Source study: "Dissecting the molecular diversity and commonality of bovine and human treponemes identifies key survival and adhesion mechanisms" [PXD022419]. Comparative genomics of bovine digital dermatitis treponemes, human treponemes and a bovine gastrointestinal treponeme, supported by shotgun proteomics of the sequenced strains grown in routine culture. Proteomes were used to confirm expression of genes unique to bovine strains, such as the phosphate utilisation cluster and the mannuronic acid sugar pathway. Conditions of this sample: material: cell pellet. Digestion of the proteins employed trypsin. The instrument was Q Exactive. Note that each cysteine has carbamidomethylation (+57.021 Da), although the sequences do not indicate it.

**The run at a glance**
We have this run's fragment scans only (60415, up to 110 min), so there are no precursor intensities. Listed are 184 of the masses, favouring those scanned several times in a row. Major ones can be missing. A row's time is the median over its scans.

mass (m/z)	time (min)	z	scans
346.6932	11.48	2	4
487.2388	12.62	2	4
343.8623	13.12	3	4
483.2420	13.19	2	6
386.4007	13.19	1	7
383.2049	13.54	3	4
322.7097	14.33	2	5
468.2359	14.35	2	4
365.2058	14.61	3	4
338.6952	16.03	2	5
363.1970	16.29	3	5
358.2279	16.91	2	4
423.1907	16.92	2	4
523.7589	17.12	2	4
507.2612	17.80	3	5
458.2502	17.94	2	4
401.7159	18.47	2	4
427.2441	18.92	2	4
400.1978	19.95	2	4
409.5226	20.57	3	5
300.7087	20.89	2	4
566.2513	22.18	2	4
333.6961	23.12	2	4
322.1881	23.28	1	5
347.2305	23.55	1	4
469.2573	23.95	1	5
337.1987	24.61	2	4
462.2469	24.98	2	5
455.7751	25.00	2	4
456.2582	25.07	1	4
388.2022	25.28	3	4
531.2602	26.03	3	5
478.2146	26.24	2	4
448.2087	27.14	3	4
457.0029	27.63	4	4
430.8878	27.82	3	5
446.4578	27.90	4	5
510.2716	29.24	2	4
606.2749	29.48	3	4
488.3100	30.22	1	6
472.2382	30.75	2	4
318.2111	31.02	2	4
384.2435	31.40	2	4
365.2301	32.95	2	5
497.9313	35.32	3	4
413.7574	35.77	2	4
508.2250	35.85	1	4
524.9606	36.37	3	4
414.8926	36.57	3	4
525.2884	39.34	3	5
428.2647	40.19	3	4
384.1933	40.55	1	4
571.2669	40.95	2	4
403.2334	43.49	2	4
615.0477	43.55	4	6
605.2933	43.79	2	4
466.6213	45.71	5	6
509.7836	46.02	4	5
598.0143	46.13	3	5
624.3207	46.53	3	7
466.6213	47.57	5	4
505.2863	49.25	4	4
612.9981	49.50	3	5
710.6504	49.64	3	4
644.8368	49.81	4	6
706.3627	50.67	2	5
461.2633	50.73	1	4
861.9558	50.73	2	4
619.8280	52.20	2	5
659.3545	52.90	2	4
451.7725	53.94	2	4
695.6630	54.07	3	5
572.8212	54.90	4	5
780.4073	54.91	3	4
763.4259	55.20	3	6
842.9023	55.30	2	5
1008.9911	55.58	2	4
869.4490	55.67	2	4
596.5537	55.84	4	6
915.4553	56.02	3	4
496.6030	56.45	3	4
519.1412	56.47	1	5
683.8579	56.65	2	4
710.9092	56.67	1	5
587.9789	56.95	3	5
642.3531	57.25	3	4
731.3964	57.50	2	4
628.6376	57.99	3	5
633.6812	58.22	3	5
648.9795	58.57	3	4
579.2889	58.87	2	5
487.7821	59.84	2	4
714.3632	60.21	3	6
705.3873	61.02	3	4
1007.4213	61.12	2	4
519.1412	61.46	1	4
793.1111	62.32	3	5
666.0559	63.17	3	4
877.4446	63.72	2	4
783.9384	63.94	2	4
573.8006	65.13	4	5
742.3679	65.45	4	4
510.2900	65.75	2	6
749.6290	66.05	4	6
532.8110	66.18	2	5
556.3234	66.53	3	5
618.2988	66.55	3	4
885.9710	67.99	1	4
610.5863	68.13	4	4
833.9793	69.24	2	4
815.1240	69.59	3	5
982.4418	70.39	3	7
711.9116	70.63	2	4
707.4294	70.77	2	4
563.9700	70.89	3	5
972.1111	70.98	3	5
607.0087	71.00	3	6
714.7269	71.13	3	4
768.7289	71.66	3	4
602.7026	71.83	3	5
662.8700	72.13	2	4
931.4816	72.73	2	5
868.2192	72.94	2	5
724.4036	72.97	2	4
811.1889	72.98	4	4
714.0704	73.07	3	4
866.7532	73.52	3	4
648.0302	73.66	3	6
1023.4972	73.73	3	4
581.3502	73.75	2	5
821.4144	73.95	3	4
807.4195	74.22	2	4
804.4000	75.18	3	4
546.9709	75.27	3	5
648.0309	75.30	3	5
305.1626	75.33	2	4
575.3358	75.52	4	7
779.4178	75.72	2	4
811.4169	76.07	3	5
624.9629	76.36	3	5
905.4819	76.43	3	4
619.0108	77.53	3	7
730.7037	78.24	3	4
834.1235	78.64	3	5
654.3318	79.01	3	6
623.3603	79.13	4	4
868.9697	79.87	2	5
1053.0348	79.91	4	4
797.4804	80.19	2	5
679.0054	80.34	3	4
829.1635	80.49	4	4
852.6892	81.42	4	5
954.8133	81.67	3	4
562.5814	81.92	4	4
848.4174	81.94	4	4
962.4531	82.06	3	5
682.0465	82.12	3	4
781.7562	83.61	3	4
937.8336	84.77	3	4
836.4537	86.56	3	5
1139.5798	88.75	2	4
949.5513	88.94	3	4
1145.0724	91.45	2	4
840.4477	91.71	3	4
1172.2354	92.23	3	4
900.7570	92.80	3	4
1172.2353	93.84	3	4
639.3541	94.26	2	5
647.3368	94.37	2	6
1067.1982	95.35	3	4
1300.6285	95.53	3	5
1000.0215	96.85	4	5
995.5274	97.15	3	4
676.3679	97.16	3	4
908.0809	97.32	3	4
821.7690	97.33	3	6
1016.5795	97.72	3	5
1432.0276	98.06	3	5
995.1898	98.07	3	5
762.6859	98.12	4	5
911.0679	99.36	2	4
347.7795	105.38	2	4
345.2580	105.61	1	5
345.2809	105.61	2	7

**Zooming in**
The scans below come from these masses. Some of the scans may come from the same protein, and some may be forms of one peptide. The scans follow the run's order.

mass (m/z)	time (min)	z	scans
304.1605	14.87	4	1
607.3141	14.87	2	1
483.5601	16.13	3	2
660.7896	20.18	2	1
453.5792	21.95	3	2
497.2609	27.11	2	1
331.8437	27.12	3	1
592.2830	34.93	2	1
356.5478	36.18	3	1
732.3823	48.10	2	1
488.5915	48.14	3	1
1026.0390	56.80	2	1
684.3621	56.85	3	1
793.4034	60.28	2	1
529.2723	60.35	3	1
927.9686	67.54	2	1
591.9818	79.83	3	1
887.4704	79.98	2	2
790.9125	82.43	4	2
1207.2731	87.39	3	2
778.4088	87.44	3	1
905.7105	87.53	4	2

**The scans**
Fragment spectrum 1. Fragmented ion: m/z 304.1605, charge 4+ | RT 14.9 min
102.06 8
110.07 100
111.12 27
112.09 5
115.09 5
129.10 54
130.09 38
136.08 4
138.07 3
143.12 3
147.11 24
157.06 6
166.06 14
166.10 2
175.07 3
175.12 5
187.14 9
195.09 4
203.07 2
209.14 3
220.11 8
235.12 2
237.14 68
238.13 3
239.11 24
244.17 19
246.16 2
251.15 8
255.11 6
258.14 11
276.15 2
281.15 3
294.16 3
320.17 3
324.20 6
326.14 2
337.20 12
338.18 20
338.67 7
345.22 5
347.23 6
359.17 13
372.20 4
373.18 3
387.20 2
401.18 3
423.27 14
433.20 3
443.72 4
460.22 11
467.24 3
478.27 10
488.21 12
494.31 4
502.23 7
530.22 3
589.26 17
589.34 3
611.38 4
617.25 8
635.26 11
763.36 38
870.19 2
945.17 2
Candidate sequences:
#1 VHTLSDREEK (almost certain, 99%)
From: Oligopeptidase F (pepF, A0A0B7GXV6, Treponema phagedenis)
Fragment annotation: 102.06: immonium E, 110.07: immonium H, 112.09: immonium R-NH3, 129.10: y1-H2O, 130.09: y1-NH3, 147.11: y1, 175.07: int SD-CO, 203.07: int SD, 209.14: a2, 237.14: b2, 239.11: int HT, 258.14: y2-H2O, 276.15: y2, 281.15: y4++, 320.17: b3-H2O, 338.18: b3, 338.67: y5++, 359.17: int SDR, 373.18: y6-H2O++, 401.18: int DRE, 488.21: int SDRE, 530.22: int DREE, 763.36: y6

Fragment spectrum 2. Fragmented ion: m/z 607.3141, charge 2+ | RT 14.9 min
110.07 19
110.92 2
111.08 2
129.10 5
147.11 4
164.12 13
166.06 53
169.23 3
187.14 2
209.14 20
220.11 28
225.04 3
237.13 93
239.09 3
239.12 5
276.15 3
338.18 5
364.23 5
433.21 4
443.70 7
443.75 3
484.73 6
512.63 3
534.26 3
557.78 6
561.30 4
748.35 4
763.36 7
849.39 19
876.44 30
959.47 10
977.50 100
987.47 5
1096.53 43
The same neutral mass as scan 1, in a different charge state and at about the same time. Recurring here: scan 1's b2, b3, y1 and y6.
Candidate sequences:
#1 VHTLSDREEK (almost certain, 99%)
From: Oligopeptidase F (pepF, A0A0B7GXV6, Treponema phagedenis)
Fragment annotation: 129.10: y1-H2O, 147.11: y1, 209.14: a2, 237.13: b2, 239.12: int HT, 338.18: b3, 534.26: b9++, 557.78: y9++, 561.30: y4, 763.36: y6, 876.44: y7, 959.47: y8-H2O, 977.50: y8, 1096.53: y9-H2O

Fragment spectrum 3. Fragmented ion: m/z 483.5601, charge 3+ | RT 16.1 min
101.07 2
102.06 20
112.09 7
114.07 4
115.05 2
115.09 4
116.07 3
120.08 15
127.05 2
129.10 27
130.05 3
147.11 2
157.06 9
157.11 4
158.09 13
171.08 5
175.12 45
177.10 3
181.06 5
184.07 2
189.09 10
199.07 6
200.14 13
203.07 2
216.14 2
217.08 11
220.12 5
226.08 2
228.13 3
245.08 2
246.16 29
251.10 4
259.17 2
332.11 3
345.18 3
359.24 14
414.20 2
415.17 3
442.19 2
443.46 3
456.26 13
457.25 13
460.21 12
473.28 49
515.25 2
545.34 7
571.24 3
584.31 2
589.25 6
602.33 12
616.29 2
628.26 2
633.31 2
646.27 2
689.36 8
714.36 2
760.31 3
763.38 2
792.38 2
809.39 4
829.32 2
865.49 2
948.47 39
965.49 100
Candidate sequences:
#1 KSEDEGNSENIAR (almost certain, 99%)
From: Oligopeptidase F (pepF, A0A0B7GXV6, Treponema phagedenis)
Fragment annotation: 102.06: immonium E, 112.09: immonium R-NH3, 157.11: y1-H2O, 158.09: y1-NH3, 175.12: y1, 216.14: b2, 246.16: y2, 332.11: int SED, 345.18: b3, 359.24: y3, 415.17: b8-H2O++, 442.19: b4-H2O, 456.26: y4-NH3, 460.21: b4, 473.28: y4, 571.24: b5-H2O, 584.31: y5-H2O, 589.25: b5, 602.33: y5, 628.26: b6-H2O, 646.27: b6, 689.36: y6, 760.31: b7, 829.32: b8-H2O

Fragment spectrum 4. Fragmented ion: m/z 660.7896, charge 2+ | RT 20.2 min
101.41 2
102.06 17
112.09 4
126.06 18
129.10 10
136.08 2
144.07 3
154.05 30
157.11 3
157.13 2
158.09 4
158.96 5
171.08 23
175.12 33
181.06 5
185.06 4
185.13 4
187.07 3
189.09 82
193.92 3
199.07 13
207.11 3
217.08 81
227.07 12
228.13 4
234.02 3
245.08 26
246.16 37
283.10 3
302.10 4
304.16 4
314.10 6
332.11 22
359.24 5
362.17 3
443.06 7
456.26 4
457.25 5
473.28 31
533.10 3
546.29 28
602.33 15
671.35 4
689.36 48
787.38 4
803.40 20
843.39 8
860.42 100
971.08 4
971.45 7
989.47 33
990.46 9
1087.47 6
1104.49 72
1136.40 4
Against scan 3, this peptide measures about 128.09 Da lighter. Recurring here: scan 3's y1, y2, y3, y4, y5 and y6. Moved by the same mass: scan 3's b3 to 217.08 (b2 here), b4 to 332.11 (b3 here).
Candidate sequences:
#1 SEDEGNSENIAR (almost certain, 99%)
From: Oligopeptidase F (pepF, A0A0B7GXV6, Treponema phagedenis)
Fragment annotation: 102.06: immonium E, 112.09: immonium R-NH3, 157.11: y1-H2O, 157.13: int IA-CO, 158.09: y1-NH3, 175.12: y1, 185.13: int IA, 187.07: int EG, 189.09: a2, 199.07: b2-H2O, 217.08: b2, 227.07: int ED-H2O, 228.13: int NI, 245.08: int ED, 246.16: y2, 302.10: int DEG, 314.10: b3-H2O, 332.11: b3, 359.24: y3, 456.26: y4-NH3, 473.28: y4, 602.33: y5, 671.35: y6-H2O, 689.36: y6, 803.40: y7, 843.39: y8-NH3, 860.42: y8, 971.45: y9-H2O, 989.47: y9, 1087.47: y10-NH3, 1104.49: y10

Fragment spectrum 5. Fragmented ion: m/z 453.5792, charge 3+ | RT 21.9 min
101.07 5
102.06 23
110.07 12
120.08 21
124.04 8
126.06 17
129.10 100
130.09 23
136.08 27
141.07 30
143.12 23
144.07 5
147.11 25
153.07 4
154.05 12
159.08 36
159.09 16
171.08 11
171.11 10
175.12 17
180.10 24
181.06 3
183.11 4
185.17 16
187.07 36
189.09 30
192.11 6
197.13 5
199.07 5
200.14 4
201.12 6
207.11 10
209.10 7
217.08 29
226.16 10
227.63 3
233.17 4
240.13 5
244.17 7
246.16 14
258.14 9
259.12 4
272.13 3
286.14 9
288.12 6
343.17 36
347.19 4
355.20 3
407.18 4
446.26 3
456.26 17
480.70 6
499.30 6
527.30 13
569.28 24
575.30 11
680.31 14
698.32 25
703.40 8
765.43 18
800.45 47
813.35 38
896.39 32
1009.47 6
Candidate sequences:
#1 RADIAKENQWK (highly likely, 90%)
From: Oligopeptidase F (pepF, A0A0B7GXV6, Treponema phagedenis)
Fragment annotation: 101.07: immonium Q, 102.06: immonium E, 129.10: y1-H2O, 130.09: y1-NH3, 147.11: y1, 159.09: immonium W, 343.17: b3, 456.26: b4, 499.30: a5, 527.30: b5, 575.30: y4
Probable second peptide in the scan: SEAVGDPKEVAEK (3+), giving 217.08: b2, 288.12: b3, 347.19: y3, 446.26: y4, 703.40: y6, 800.45: y7

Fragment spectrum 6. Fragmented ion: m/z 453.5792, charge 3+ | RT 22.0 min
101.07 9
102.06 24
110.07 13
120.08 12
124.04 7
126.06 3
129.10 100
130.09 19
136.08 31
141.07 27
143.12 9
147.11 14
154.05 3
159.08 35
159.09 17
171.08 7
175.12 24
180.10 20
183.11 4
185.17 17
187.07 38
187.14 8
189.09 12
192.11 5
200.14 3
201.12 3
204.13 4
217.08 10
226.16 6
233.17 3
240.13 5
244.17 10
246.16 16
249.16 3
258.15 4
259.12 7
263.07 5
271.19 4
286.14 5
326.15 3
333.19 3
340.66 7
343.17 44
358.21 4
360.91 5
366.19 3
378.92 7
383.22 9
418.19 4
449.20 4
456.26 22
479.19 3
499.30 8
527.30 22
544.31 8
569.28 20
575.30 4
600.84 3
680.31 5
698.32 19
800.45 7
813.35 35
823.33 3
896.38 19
Same precursor as scan 5 and at about the same time. Recurring here: scan 5's b3, b4, b5, y1 and y4.
Candidate sequences:
#1 RADIAKENQWK (almost certain, 99%)
From: Oligopeptidase F (pepF, A0A0B7GXV6, Treponema phagedenis)
Fragment annotation: 101.07: immonium Q, 102.06: immonium E, 129.10: y1-H2O, 130.09: y1-NH3, 147.11: y1, 159.09: immonium W, 326.15: b3-NH3, 333.19: y2, 343.17: b3, 456.26: b4, 499.30: a5, 527.30: b5, 575.30: y4

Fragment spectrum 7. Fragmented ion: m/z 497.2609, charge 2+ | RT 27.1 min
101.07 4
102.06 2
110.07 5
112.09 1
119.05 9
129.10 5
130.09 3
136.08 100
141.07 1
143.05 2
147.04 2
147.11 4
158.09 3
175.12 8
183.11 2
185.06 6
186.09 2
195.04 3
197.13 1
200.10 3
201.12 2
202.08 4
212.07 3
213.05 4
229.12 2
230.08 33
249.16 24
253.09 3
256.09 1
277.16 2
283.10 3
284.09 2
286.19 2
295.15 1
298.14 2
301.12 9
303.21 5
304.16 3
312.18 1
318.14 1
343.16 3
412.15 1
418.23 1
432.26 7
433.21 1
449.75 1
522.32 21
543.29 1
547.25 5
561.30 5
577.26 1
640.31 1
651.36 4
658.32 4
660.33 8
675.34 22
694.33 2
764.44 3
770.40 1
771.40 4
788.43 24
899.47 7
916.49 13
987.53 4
Candidate sequences:
#1 DNLEPLHR (almost certain, 99%)
From: Oligopeptidase F (pepF, A0A0B7GXV6, Treponema phagedenis)
Fragment annotation: 102.06: immonium E, 110.07: immonium H, 112.09: immonium R-NH3, 158.09: y1-NH3, 175.12: y1, 202.08: a2, 212.07: b2-H2O, 213.05: b2-NH3, 230.08: b2, 295.15: y2-NH3, 312.18: y2, 343.16: b3, 522.32: y4, 651.36: y5, 764.44: y6
Probable second peptide in the scan: YLDNAQLNEERK (3+), giving 147.11: y1, 277.16: b2, 303.21: y2, 432.26: y3, 561.30: y4, 577.26: b5, 675.34: y5, 788.43: y6, 916.49: y7, 987.53: y8

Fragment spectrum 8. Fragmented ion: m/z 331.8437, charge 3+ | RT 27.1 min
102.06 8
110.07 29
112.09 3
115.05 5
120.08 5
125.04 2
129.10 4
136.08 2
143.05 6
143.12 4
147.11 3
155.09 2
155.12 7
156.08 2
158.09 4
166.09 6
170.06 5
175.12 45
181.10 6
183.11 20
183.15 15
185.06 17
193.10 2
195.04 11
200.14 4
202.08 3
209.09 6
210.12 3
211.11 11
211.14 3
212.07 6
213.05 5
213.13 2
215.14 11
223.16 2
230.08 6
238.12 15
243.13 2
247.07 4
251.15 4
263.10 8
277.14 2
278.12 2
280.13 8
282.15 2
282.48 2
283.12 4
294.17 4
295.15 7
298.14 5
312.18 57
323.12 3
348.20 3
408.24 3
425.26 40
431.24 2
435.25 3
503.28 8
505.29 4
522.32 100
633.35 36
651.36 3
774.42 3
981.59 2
Same neutral mass as scan 7, at another charge and at about the same time. Recurring here: scan 7's b2, y1, y2, y4 and y5.
Candidate sequences:
#1 DNLEPLHR (almost certain, 99%)
From: Oligopeptidase F (pepF, A0A0B7GXV6, Treponema phagedenis)
Fragment annotation: 102.06: immonium E, 110.07: immonium H, 112.09: immonium R-NH3, 158.09: y1-NH3, 175.12: y1, 183.15: int PL-CO, 202.08: a2, 211.14: int PL, 212.07: b2-H2O, 213.05: b2-NH3, 213.13: y3++, 215.14: int LE-CO, 223.16: int LH-CO, 230.08: b2, 243.13: int LE, 251.15: int LH, 294.17: y2-H2O, 295.15: y2-NH3, 312.18: y2, 348.20: int PLH, 408.24: y3-NH3, 425.26: y3, 505.29: y4-NH3, 522.32: y4, 633.35: y5-H2O, 651.36: y5

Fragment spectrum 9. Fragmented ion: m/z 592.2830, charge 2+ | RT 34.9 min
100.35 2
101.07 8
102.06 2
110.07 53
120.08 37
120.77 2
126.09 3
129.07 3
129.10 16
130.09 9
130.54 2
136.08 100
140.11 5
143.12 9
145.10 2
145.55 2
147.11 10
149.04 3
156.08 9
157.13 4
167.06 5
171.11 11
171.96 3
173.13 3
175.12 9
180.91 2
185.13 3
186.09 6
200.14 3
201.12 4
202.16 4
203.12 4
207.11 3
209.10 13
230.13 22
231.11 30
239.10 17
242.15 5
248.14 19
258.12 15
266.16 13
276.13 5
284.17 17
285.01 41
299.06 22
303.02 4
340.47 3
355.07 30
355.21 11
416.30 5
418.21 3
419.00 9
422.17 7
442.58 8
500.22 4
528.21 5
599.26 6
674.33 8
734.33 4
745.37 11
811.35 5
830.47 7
Candidate sequences:
#1 QFYAGFDAHK (almost certain, 99%)
From: Oligopeptidase F (pepF, A0A0B7GXV6, Treponema phagedenis)
Fragment annotation: 101.07: a1, 110.07: immonium H, 120.08: immonium F, 129.07: int AG, 129.10: y1-H2O, 130.09: y1-NH3, 136.08: immonium Y, 147.11: y1, 209.10: int AH, 248.14: a2, 258.12: b2-H2O, 266.16: y2-H2O, 276.13: b2, 284.17: y2, 355.21: y3, 422.17: b3-NH3, 674.33: y6, 745.37: y7, 811.35: b7-H2O

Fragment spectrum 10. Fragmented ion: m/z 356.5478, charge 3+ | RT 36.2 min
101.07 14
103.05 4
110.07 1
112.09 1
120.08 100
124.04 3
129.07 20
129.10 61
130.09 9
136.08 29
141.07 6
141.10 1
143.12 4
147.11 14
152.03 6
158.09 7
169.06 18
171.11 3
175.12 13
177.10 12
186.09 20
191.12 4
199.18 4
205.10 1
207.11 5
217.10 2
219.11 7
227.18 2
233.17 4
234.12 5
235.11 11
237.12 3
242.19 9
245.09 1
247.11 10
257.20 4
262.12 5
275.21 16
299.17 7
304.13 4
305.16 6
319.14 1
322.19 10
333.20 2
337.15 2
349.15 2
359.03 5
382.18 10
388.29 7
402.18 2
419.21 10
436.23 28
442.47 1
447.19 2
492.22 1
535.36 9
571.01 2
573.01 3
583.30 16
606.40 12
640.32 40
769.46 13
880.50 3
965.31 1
Candidate sequences:
#1 LGQYAFLKK (almost certain, 99%)
From: Oligopeptidase F (pepF, A0A0B7GXV6, Treponema phagedenis)
Fragment annotation: 101.07: immonium Q, 120.08: immonium F, 129.10: y1-H2O, 130.09: y1-NH3, 136.08: immonium Y, 143.12: a2, 147.11: y1, 171.11: b2, 257.20: y2-H2O, 275.21: y2, 299.17: b3, 349.15: int GQY, 382.18: int YAF, 388.29: y3, 535.36: y4, 606.40: y5, 769.46: y6, 880.50: y7-NH3

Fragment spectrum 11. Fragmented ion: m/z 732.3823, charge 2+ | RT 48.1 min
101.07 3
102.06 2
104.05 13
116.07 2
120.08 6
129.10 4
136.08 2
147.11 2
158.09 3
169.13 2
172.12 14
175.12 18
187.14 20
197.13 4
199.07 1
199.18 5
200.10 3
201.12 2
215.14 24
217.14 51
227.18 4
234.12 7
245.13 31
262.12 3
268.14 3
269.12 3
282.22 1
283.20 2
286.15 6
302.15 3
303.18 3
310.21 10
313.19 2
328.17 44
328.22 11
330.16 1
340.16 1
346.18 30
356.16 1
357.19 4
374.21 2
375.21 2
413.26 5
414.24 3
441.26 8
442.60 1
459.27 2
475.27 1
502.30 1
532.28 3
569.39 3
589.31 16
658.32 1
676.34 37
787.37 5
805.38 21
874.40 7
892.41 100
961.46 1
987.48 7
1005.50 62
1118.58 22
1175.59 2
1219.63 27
Candidate sequences:
#1 MLTLLSESGGTAQR (almost certain, 99%)
From: Oligopeptidase F (pepF, A0A0B7GXV6, Treponema phagedenis)
Fragment annotation: 101.07: immonium Q, 102.06: immonium E, 104.05: immonium M, 158.09: y1-NH3, 175.12: y1, 187.14: int LT-CO, 197.13: int LT-H2O, 199.18: int LL-CO, 200.10: int AQ, 201.12: int LS, 215.14: int LT, 217.14: a2, 227.18: int LL, 245.13: b2, 286.15: y2-NH3, 303.18: y2, 310.21: int LTL-H2O, 328.17: b3-H2O, 328.22: int LTL, 330.16: y7-NH3++, 346.18: b3, 357.19: y3-NH3, 374.21: y3, 441.26: b4-H2O, 459.27: b4, 475.27: y4, 532.28: y5, 589.31: y6, 676.34: y7, 787.37: y8-H2O, 805.38: y8, 874.40: y9-H2O, 892.41: y9, 987.48: y10-H2O, 1005.50: y10, 1118.58: y11, 1219.63: y12

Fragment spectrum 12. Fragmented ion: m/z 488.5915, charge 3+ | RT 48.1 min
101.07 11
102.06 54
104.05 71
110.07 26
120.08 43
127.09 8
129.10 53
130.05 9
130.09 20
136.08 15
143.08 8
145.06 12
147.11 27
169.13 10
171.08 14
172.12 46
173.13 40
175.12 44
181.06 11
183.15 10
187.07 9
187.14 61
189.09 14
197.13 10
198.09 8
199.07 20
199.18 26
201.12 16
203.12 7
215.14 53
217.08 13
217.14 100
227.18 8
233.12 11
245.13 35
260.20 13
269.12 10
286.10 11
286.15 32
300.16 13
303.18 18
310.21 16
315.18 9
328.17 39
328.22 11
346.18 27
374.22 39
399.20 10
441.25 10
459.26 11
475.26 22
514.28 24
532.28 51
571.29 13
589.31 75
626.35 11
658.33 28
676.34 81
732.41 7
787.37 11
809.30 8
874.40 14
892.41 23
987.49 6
Same neutral mass as scan 11, in a different charge state and at about the same time. Shared peaks include scan 11's y1, y2, y3, y4, y5, y6, y7 and y9.
Candidate sequences:
#1 MLTLLSESGGTAQR (almost certain, 99%)
From: Oligopeptidase F (pepF, A0A0B7GXV6, Treponema phagedenis)
Fragment annotation: 101.07: immonium Q, 102.06: immonium E, 104.05: immonium M, 145.06: int SG, 173.13: int LS-CO, 175.12: y1, 187.14: int LT-CO, 189.09: int SE-CO, 197.13: int LT-H2O, 199.07: int SE-H2O, 199.18: int LL-CO, 201.12: int LS, 215.14: int LT, 217.08: int SE, 217.14: a2, 227.18: int LL, 245.13: b2, 286.15: y2-NH3, 303.18: y2, 310.21: int LTL-H2O, 328.17: b3-H2O, 328.22: int LTL, 346.18: b3, 374.22: y3, 441.25: b4-H2O, 459.26: b4, 475.26: y4, 514.28: y5-H2O, 532.28: y5, 571.29: y6-H2O, 589.31: y6, 658.33: y7-H2O, 676.34: y7, 787.37: y8-H2O, 874.40: y9-H2O, 892.41: y9, 987.49: y10-H2O

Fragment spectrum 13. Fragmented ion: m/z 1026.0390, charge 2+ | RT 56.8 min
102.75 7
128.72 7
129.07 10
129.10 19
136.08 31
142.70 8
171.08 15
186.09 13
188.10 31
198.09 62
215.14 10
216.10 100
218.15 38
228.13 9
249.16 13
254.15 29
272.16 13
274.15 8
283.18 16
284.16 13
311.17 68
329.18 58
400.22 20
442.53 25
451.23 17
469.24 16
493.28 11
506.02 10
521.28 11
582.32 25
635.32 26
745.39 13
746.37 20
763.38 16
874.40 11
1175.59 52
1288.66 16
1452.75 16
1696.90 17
Candidate sequences:
#1 NTIASLYIGQVQQNTAMAK (almost certain, 99%)
From: Oligopeptidase F (pepF, A0A0B7GXV6, Treponema phagedenis)
Fragment annotation: 129.10: y1-H2O, 136.08: immonium Y, 186.09: int GQ, 188.10: a2, 198.09: b2-H2O, 215.14: int TI, 216.10: b2, 218.15: y2, 254.15: int IAS-H2O, 272.16: int IAS, 311.17: b3-H2O, 329.18: b3, 400.22: b4, 469.24: b5-H2O, 521.28: y5, 582.32: b6-H2O, 635.32: y6, 745.39: b7-H2O, 763.38: y7, 1175.59: y11, 1288.66: y12

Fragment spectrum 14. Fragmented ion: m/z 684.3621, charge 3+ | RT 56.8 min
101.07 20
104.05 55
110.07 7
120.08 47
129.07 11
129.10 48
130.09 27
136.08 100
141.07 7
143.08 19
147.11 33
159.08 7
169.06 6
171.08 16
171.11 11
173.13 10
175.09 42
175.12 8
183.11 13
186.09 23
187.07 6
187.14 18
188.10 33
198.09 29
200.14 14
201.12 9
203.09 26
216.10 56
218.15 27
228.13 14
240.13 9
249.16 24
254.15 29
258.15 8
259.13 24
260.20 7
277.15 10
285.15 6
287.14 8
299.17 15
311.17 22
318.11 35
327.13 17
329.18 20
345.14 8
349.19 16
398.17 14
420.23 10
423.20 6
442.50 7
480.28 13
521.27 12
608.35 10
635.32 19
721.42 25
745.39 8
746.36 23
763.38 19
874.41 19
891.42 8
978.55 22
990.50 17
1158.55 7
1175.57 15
The same neutral mass as scan 13, in a different charge state and at about the same time. Shared peaks include scan 13's b2, b3, y2, y5, y6, y7 and y11.
Candidate sequences:
#1 NTIASLYIGQVQQNTAMAK (almost certain, 99%)
From: Oligopeptidase F (pepF, A0A0B7GXV6, Treponema phagedenis)
Fragment annotation: 101.07: immonium Q, 104.05: immonium M, 129.10: y1-H2O, 130.09: y1-NH3, 136.08: immonium Y, 141.07: int AS-H2O, 147.11: y1, 159.08: int AS, 171.11: int IG, 186.09: int GQ, 188.10: a2, 198.09: b2-H2O, 200.14: y2-H2O, 201.12: y2-NH3, 216.10: b2, 218.15: y2, 228.13: int QV, 249.16: int LY-CO, 277.15: int LY, 285.15: int GQV, 287.14: int NTA, 299.17: int IGQ, 311.17: b3-H2O, 329.18: b3, 349.19: y3, 420.23: y4, 521.27: y5, 635.32: y6, 745.39: b7-H2O, 746.36: b7-NH3, 763.38: y7, 874.41: y8-NH3, 891.42: y8, 990.50: y9, 1158.55: y11-NH3, 1175.57: y11
Probable second peptide in the scan: MADASAVIQGYIK (2+), giving 203.09: b2, 260.20: y2, 318.11: b3, 480.28: y4, 721.42: y6, 978.55: y9

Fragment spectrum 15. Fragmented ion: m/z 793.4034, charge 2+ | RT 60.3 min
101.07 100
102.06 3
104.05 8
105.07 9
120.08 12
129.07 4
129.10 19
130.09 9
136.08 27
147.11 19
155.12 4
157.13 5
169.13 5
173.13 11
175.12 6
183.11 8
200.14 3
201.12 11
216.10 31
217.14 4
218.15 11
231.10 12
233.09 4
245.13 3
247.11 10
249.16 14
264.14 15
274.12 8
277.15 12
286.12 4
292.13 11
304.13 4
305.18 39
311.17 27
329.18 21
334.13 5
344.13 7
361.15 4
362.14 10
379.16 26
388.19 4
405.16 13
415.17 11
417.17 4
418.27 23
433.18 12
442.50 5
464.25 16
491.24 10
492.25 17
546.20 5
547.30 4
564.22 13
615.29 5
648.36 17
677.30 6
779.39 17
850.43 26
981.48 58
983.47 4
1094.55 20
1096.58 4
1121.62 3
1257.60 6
Candidate sequences:
#1 LSQYIMAMTEISAK (almost certain, 99%)
From: Oligopeptidase F (pepF, A0A0B7GXV6, Treponema phagedenis)
Fragment annotation: 101.07: immonium Q, 102.06: immonium E, 104.05: immonium M, 129.10: y1-H2O, 130.09: y1-NH3, 136.08: immonium Y, 147.11: y1, 173.13: a2, 183.11: b2-H2O, 200.14: y2-H2O, 201.12: b2, 216.10: int SQ, 218.15: y2, 231.10: int TE, 233.09: int MT, 249.16: int YI-CO, 264.14: int QY-CO, 277.15: int YI, 286.12: int AMT-H2O, 292.13: int QY, 304.13: int AMT, 305.18: y3, 311.17: b3-H2O, 329.18: b3, 344.13: int MTE-H2O, 361.15: int SQY-H2O, 362.14: int MTE, 379.16: int SQY, 418.27: y4, 433.18: int AMTE, 464.25: a4, 491.24: y9++, 492.25: b4, 547.30: y5, 648.36: y6, 779.39: y7, 850.43: y8, 981.48: y9, 1094.55: y10

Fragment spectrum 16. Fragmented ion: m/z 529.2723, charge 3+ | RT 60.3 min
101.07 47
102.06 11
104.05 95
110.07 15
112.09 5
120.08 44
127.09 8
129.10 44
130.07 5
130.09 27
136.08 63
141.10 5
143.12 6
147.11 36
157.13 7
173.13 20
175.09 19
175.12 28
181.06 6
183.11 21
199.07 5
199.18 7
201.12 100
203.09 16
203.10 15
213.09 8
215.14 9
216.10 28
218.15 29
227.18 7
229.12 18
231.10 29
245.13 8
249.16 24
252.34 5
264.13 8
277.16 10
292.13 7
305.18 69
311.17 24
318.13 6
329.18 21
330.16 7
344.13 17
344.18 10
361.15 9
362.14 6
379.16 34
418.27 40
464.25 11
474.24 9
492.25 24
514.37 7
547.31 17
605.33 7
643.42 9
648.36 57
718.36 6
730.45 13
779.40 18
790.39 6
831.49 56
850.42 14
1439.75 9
Same neutral mass as scan 15, in a different charge state and at about the same time. Shared peaks include that scan's b4, y1, y2, y3, y4, y5, y6 and y7.
Candidate sequences:
#1 LSQYIMAMTEISAK (almost certain, 99%)
From: Oligopeptidase F (pepF, A0A0B7GXV6, Treponema phagedenis)
Fragment annotation: 101.07: immonium Q, 102.06: immonium E, 104.05: immonium M, 129.10: y1-H2O, 130.09: y1-NH3, 136.08: immonium Y, 147.11: y1, 173.13: a2, 175.09: int MA-CO, 183.11: b2-H2O, 201.12: b2, 203.09: int MA, 203.10: int TE-CO, 213.09: int TE-H2O, 216.10: int SQ, 218.15: y2, 231.10: int TE, 245.13: int IM, 249.16: int YI-CO, 264.13: int QY-CO, 277.16: int YI, 292.13: int QY, 305.18: y3, 311.17: b3-H2O, 329.18: b3, 330.16: int EIS, 344.13: int MTE-H2O, 344.18: int TEI, 361.15: int SQY-H2O, 362.14: int MTE, 379.16: int SQY, 418.27: y4, 464.25: a4, 474.24: b4-H2O, 492.25: b4, 547.31: y5, 605.33: b5, 648.36: y6, 718.36: b6-H2O, 779.40: y7, 790.39: b7-NH3

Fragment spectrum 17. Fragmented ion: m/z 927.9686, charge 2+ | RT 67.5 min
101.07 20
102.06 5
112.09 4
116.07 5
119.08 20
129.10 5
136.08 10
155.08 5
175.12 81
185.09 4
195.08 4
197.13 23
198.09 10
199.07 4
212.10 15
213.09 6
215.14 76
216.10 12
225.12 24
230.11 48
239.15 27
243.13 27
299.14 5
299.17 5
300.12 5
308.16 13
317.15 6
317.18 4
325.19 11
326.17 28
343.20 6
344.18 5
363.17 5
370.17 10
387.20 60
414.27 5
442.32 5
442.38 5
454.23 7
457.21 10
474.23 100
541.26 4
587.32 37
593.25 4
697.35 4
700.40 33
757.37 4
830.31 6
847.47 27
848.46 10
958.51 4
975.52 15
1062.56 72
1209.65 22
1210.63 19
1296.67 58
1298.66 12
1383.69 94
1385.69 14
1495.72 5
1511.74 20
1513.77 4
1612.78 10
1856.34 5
Candidate sequences:
#1 ELTQSSFSQFLLSPDR (almost certain, 99%)
From: Oligopeptidase F (pepF, A0A0B7GXV6, Treponema phagedenis)
Fragment annotation: 101.07: immonium Q, 102.06: a1, 112.09: immonium R-NH3, 175.12: y1, 185.09: int SP, 198.09: int QS-H2O, 212.10: int TQ-H2O, 213.09: int PD, 215.14: a2, 216.10: int QS, 225.12: b2-H2O, 230.11: int TQ, 243.13: b2, 299.14: int TQS-H2O, 300.12: int SPD, 317.15: int TQS, 325.19: int LTQ-H2O, 326.17: b3-H2O, 343.20: int LTQ, 344.18: b3, 363.17: int FSQ, 370.17: y3-NH3, 387.20: y3, 454.23: b4-H2O, 457.21: y4-NH3, 474.23: y4, 541.26: b5-H2O, 587.32: y5, 700.40: y6, 847.47: y7, 958.51: y8-NH3, 975.52: y8, 1062.56: y9, 1209.65: y10, 1296.67: y11, 1383.69: y12, 1511.74: y13, 1612.78: y14

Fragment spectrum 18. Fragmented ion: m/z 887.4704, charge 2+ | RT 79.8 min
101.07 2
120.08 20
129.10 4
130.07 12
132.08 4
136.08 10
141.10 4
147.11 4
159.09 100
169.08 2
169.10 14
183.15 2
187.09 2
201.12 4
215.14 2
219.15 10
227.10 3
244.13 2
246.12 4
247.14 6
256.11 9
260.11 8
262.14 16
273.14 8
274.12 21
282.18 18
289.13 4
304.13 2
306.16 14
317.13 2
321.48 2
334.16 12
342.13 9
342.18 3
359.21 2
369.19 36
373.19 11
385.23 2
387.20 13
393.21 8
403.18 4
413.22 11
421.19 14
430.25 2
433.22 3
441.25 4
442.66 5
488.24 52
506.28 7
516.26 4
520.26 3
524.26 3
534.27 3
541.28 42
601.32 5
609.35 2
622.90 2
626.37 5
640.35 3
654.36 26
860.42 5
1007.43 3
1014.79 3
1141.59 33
Candidate sequences:
#1 LSWFVPALMQIPEDK (almost certain, 99%)
From: Oligopeptidase F (pepF, A0A0B7GXV6, Treponema phagedenis)
Fragment annotation: 101.07: immonium Q, 120.08: immonium F, 129.10: y1-H2O, 141.10: int PA-CO, 147.11: y1, 159.09: immonium W, 169.10: int PA, 201.12: b2, 219.15: int FV-CO, 227.10: int PE, 244.13: y2-H2O, 246.12: int SW-CO, 247.14: int FV, 256.11: int SW-H2O, 260.11: int MQ, 262.14: y2, 274.12: int SW, 282.18: int PAL, 306.16: int WF-CO, 334.16: int WF, 342.13: int PED, 359.21: a3, 369.19: b3-H2O, 373.19: int LMQ, 387.20: b3, 403.18: int SWF-H2O, 413.22: int PALM, 421.19: int SWF, 433.22: int WFV, 488.24: y4, 506.28: a4, 516.26: b4-H2O, 520.26: int SWFV, 534.27: b4, 541.28: int PALMQ, 601.32: y5, 654.36: int PALMQI, 860.42: y7, 1141.59: y10

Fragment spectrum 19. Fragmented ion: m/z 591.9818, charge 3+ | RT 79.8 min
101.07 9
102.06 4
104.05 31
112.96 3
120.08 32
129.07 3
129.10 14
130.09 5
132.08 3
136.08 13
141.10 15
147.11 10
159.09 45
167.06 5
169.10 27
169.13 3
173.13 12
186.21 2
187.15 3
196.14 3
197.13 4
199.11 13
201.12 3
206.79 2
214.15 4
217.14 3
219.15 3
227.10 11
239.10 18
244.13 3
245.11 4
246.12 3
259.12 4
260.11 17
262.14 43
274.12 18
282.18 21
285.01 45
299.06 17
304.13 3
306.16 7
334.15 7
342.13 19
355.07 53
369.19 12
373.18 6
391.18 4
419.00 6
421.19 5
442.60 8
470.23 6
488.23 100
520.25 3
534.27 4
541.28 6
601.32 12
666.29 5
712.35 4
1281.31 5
The same neutral mass as scan 18, at another charge and at about the same time. The peaks in common include that scan's b2, b4, y1, y2, y4 and y5.
Candidate sequences:
#1 LSWFVPALMQIPEDK (almost certain, 99%)
From: Oligopeptidase F (pepF, A0A0B7GXV6, Treponema phagedenis)
Fragment annotation: 101.07: immonium Q, 102.06: immonium E, 104.05: immonium M, 120.08: immonium F, 129.10: y1-H2O, 130.09: y1-NH3, 141.10: int PA-CO, 147.11: y1, 159.09: immonium W, 169.10: int PA, 169.13: int VP-CO, 173.13: a2, 197.13: int VP, 199.11: int PE-CO, 201.12: b2, 227.10: int PE, 244.13: y2-H2O, 245.11: y2-NH3, 246.12: int SW-CO, 260.11: int MQ, 262.14: y2, 274.12: int SW, 282.18: int PAL, 306.16: int WF-CO, 334.15: int WF, 342.13: int PED, 369.19: b3-H2O, 391.18: y3, 421.19: int SWF, 470.23: y4-H2O, 488.23: y4, 520.25: int SWFV, 534.27: b4, 541.28: int PALMQ, 601.32: y5, 712.35: y6-NH3

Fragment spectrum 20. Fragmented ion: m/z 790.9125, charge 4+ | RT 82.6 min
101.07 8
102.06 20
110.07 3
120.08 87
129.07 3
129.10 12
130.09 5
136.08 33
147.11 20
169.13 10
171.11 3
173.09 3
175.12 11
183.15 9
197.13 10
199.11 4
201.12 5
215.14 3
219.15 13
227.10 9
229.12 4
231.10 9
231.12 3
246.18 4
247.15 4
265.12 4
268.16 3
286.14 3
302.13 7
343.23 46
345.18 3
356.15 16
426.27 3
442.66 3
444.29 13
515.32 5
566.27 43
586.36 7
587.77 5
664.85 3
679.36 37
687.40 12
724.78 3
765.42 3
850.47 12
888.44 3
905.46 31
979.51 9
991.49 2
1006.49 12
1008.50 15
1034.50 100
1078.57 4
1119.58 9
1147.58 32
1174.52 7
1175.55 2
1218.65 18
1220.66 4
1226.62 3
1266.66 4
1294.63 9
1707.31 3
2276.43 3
Candidate sequences:
#1 KHTEYTEAVDIITEALQPLGGEYVNTIR (about even, 60%)
From: Oligopeptidase F (pepF, A0A0B7GXV6, Treponema phagedenis), if the peptide is right
Fragment annotation: 101.07: immonium Q, 102.06: immonium E, 110.07: immonium H, 136.08: immonium Y, 175.12: y1, 587.77: b10++, 664.85: y12-H2O++, 765.42: y6, 991.49: y9-NH3, 1008.50: y9, 1174.52: b10, 1218.65: y11
Probable second peptide in the scan: RFFDLPEEIFVEYTAATPVK (3+), giving 147.11: y1, 246.18: y2, 343.23: y3, 515.32: y5, 586.36: y6, 687.40: y7, 850.47: y8, 979.51: y9, 1034.50: b8, 1078.57: y10, 1147.58: b9

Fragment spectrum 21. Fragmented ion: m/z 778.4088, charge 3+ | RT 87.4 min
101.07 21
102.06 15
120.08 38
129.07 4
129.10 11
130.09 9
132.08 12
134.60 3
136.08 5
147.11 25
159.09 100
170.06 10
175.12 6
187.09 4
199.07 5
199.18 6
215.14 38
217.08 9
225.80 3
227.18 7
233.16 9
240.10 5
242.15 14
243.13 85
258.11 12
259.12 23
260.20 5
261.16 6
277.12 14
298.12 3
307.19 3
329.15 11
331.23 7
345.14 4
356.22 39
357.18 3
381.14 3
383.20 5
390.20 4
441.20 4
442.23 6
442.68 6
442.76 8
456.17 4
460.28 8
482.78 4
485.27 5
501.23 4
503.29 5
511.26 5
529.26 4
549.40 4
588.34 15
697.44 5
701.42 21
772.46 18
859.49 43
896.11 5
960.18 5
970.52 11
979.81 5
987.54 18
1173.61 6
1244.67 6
Candidate sequences:
#1 LELLFESEQAWQSALQEAIK (almost certain, 99%)
From: Oligopeptidase F (pepF, A0A0B7GXV6, Treponema phagedenis)
Fragment annotation: 101.07: immonium Q, 102.06: immonium E, 120.08: immonium F, 129.10: y1-H2O, 130.09: y1-NH3, 147.11: y1, 159.09: immonium W, 199.07: int ES-H2O, 199.18: int LL-CO, 215.14: a2, 217.08: int ES, 227.18: int LL, 233.16: int LF-CO, 240.10: int EQ-H2O, 242.15: int LQ, 243.13: b2, 258.11: int EQ, 260.20: y2, 261.16: int LF, 277.12: int FE, 329.15: int EQA, 331.23: y3, 345.14: int SEQ, 356.22: b3, 390.20: int LFE, 442.23: int ALQE, 460.28: y4, 485.27: y9-H2O++, 503.29: int ELLF, 588.34: y5, 701.42: y6, 772.46: y7, 859.49: y8, 970.52: y9-NH3, 987.54: y9, 1244.67: y11

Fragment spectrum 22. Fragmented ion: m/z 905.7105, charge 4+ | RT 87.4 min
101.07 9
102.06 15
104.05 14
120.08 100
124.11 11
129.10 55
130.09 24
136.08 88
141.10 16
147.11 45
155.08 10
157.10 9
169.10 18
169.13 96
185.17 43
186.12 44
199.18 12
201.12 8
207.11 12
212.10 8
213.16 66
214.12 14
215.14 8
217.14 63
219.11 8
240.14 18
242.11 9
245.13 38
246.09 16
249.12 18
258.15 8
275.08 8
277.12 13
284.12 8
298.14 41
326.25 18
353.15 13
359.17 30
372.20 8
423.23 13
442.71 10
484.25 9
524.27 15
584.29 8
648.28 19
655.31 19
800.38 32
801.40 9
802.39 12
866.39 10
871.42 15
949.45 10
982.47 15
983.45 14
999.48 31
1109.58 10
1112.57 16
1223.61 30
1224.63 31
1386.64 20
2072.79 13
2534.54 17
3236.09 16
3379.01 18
Candidate sequences:
#1 VLLYKDTFENPAEVESATLLNCLQAFETFEK (highly likely, 90%)
From: Oligopeptidase F (pepF, A0A0B7GXV6, Treponema phagedenis)
Fragment annotation: 101.07: immonium Q, 102.06: immonium E, 120.08: immonium F, 129.10: y1-H2O, 130.09: y1-NH3, 136.08: immonium Y, 141.10: int PA-CO, 147.11: y1, 169.10: int PA, 185.17: a2, 212.10: int NP, 213.16: b2, 219.11: int AF, 249.12: int TF, 258.15: y2-H2O, 275.08: int NC, 277.12: int FE, 298.14: int PAE, 326.25: b3, 423.23: y3, 524.27: y4, 800.38: y6, 871.42: y7, 982.47: y8-NH3, 999.48: y8, 1109.58: b9, 1112.57: y9, 1386.64: y11

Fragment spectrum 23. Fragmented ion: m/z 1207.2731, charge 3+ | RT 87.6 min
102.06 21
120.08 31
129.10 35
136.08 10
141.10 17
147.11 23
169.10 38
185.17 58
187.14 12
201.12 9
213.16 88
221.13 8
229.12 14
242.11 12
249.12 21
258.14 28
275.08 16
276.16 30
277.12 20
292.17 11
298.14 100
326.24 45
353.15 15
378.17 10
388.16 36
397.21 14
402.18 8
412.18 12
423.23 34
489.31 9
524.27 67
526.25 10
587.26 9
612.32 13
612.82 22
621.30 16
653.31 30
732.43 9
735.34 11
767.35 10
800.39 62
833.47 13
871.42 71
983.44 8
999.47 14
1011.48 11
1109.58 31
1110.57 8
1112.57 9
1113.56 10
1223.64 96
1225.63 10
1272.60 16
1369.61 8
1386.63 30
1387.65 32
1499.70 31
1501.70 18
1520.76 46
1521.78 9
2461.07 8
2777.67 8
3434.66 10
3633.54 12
The same neutral mass as scan 22, in a different charge state and at about the same time. Shared peaks include that scan's y1, y3, y4, y6, y7, y8, y9 and y11.
Candidate sequences:
#1 VLLYKDTFENPAEVESATLLNCLQAFETFEK (almost certain, 99%)
From: Oligopeptidase F (pepF, A0A0B7GXV6, Treponema phagedenis)
Fragment annotation: 102.06: immonium E, 120.08: immonium F, 129.10: y1-H2O, 136.08: immonium Y, 141.10: int PA-CO, 147.11: y1, 169.10: int PA, 185.17: a2, 201.12: int EV-CO, 213.16: b2, 221.13: int TF-CO, 229.12: int EV, 249.12: int TF, 258.14: y2-H2O, 275.08: int NC, 276.16: y2, 277.12: int FE, 292.17: int YK, 298.14: int PAE, 326.24: b3, 378.17: int TFE, 388.16: int LNC, 397.21: int PAEV, 402.18: int CLQ, 412.18: int ENPA, 423.23: y3, 489.31: b4, 524.27: y4, 526.25: int PAEVE, 612.32: b10++, 653.31: y5, 732.43: b6, 800.39: y6, 833.47: b7, 871.42: y7, 999.47: y8, 1109.58: b9, 1112.57: y9, 1223.64: b10, 1272.60: y10, 1369.61: y11-NH3, 1386.63: y11, 1499.70: y12, 1520.76: b13

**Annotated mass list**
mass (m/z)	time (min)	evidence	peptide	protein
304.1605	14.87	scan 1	VHTLSDREEK	pepF
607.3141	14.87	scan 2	VHTLSDREEK	pepF
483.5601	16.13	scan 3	KSEDEGNSENIAR	pepF
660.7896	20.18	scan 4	SEDEGNSENIAR	pepF
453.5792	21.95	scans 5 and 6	RADIAKENQWK	pepF
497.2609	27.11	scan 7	DNLEPLHR	pepF
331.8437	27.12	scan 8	DNLEPLHR	pepF
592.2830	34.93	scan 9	QFYAGFDAHK	pepF
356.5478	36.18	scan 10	LGQYAFLKK	pepF
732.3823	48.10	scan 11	MLTLLSESGGTAQR	pepF
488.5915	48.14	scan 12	MLTLLSESGGTAQR	pepF
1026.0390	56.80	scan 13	NTIASLYIGQVQQNTAMAK	pepF
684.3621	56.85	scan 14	NTIASLYIGQVQQNTAMAK	pepF
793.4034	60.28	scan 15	LSQYIMAMTEISAK	pepF
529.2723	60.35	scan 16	LSQYIMAMTEISAK	pepF
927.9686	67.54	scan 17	ELTQSSFSQFLLSPDR	pepF
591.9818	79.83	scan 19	LSWFVPALMQIPEDK	pepF
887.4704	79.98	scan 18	LSWFVPALMQIPEDK	pepF
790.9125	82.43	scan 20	KHTEYTEAVDIITEALQPLGGEYVNTIR (uncertain)	pepF, if the peptide is right
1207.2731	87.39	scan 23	VLLYKDTFENPAEVESATLLNCLQAFETFEK	pepF
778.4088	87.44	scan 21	LELLFESEQAWQSALQEAIK	pepF
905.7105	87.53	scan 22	VLLYKDTFENPAEVESATLLNCLQAFETFEK	pepF

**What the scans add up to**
- Scans 1, 2, 3, 4, 5, 6, 7, 8, 9, 10, 11, 12, 13, 14, 15, 16, 17, 18, 19, 21, 22 and 23: 14 peptides of Oligopeptidase F (pepF, A0A0B7GXV6, Treponema phagedenis). These scans cover residues 8-38, 43-73, 78-127, 157-180, 203-218, 227-255 and 286-293 of its 610 residues. Scan 20 may belong here too.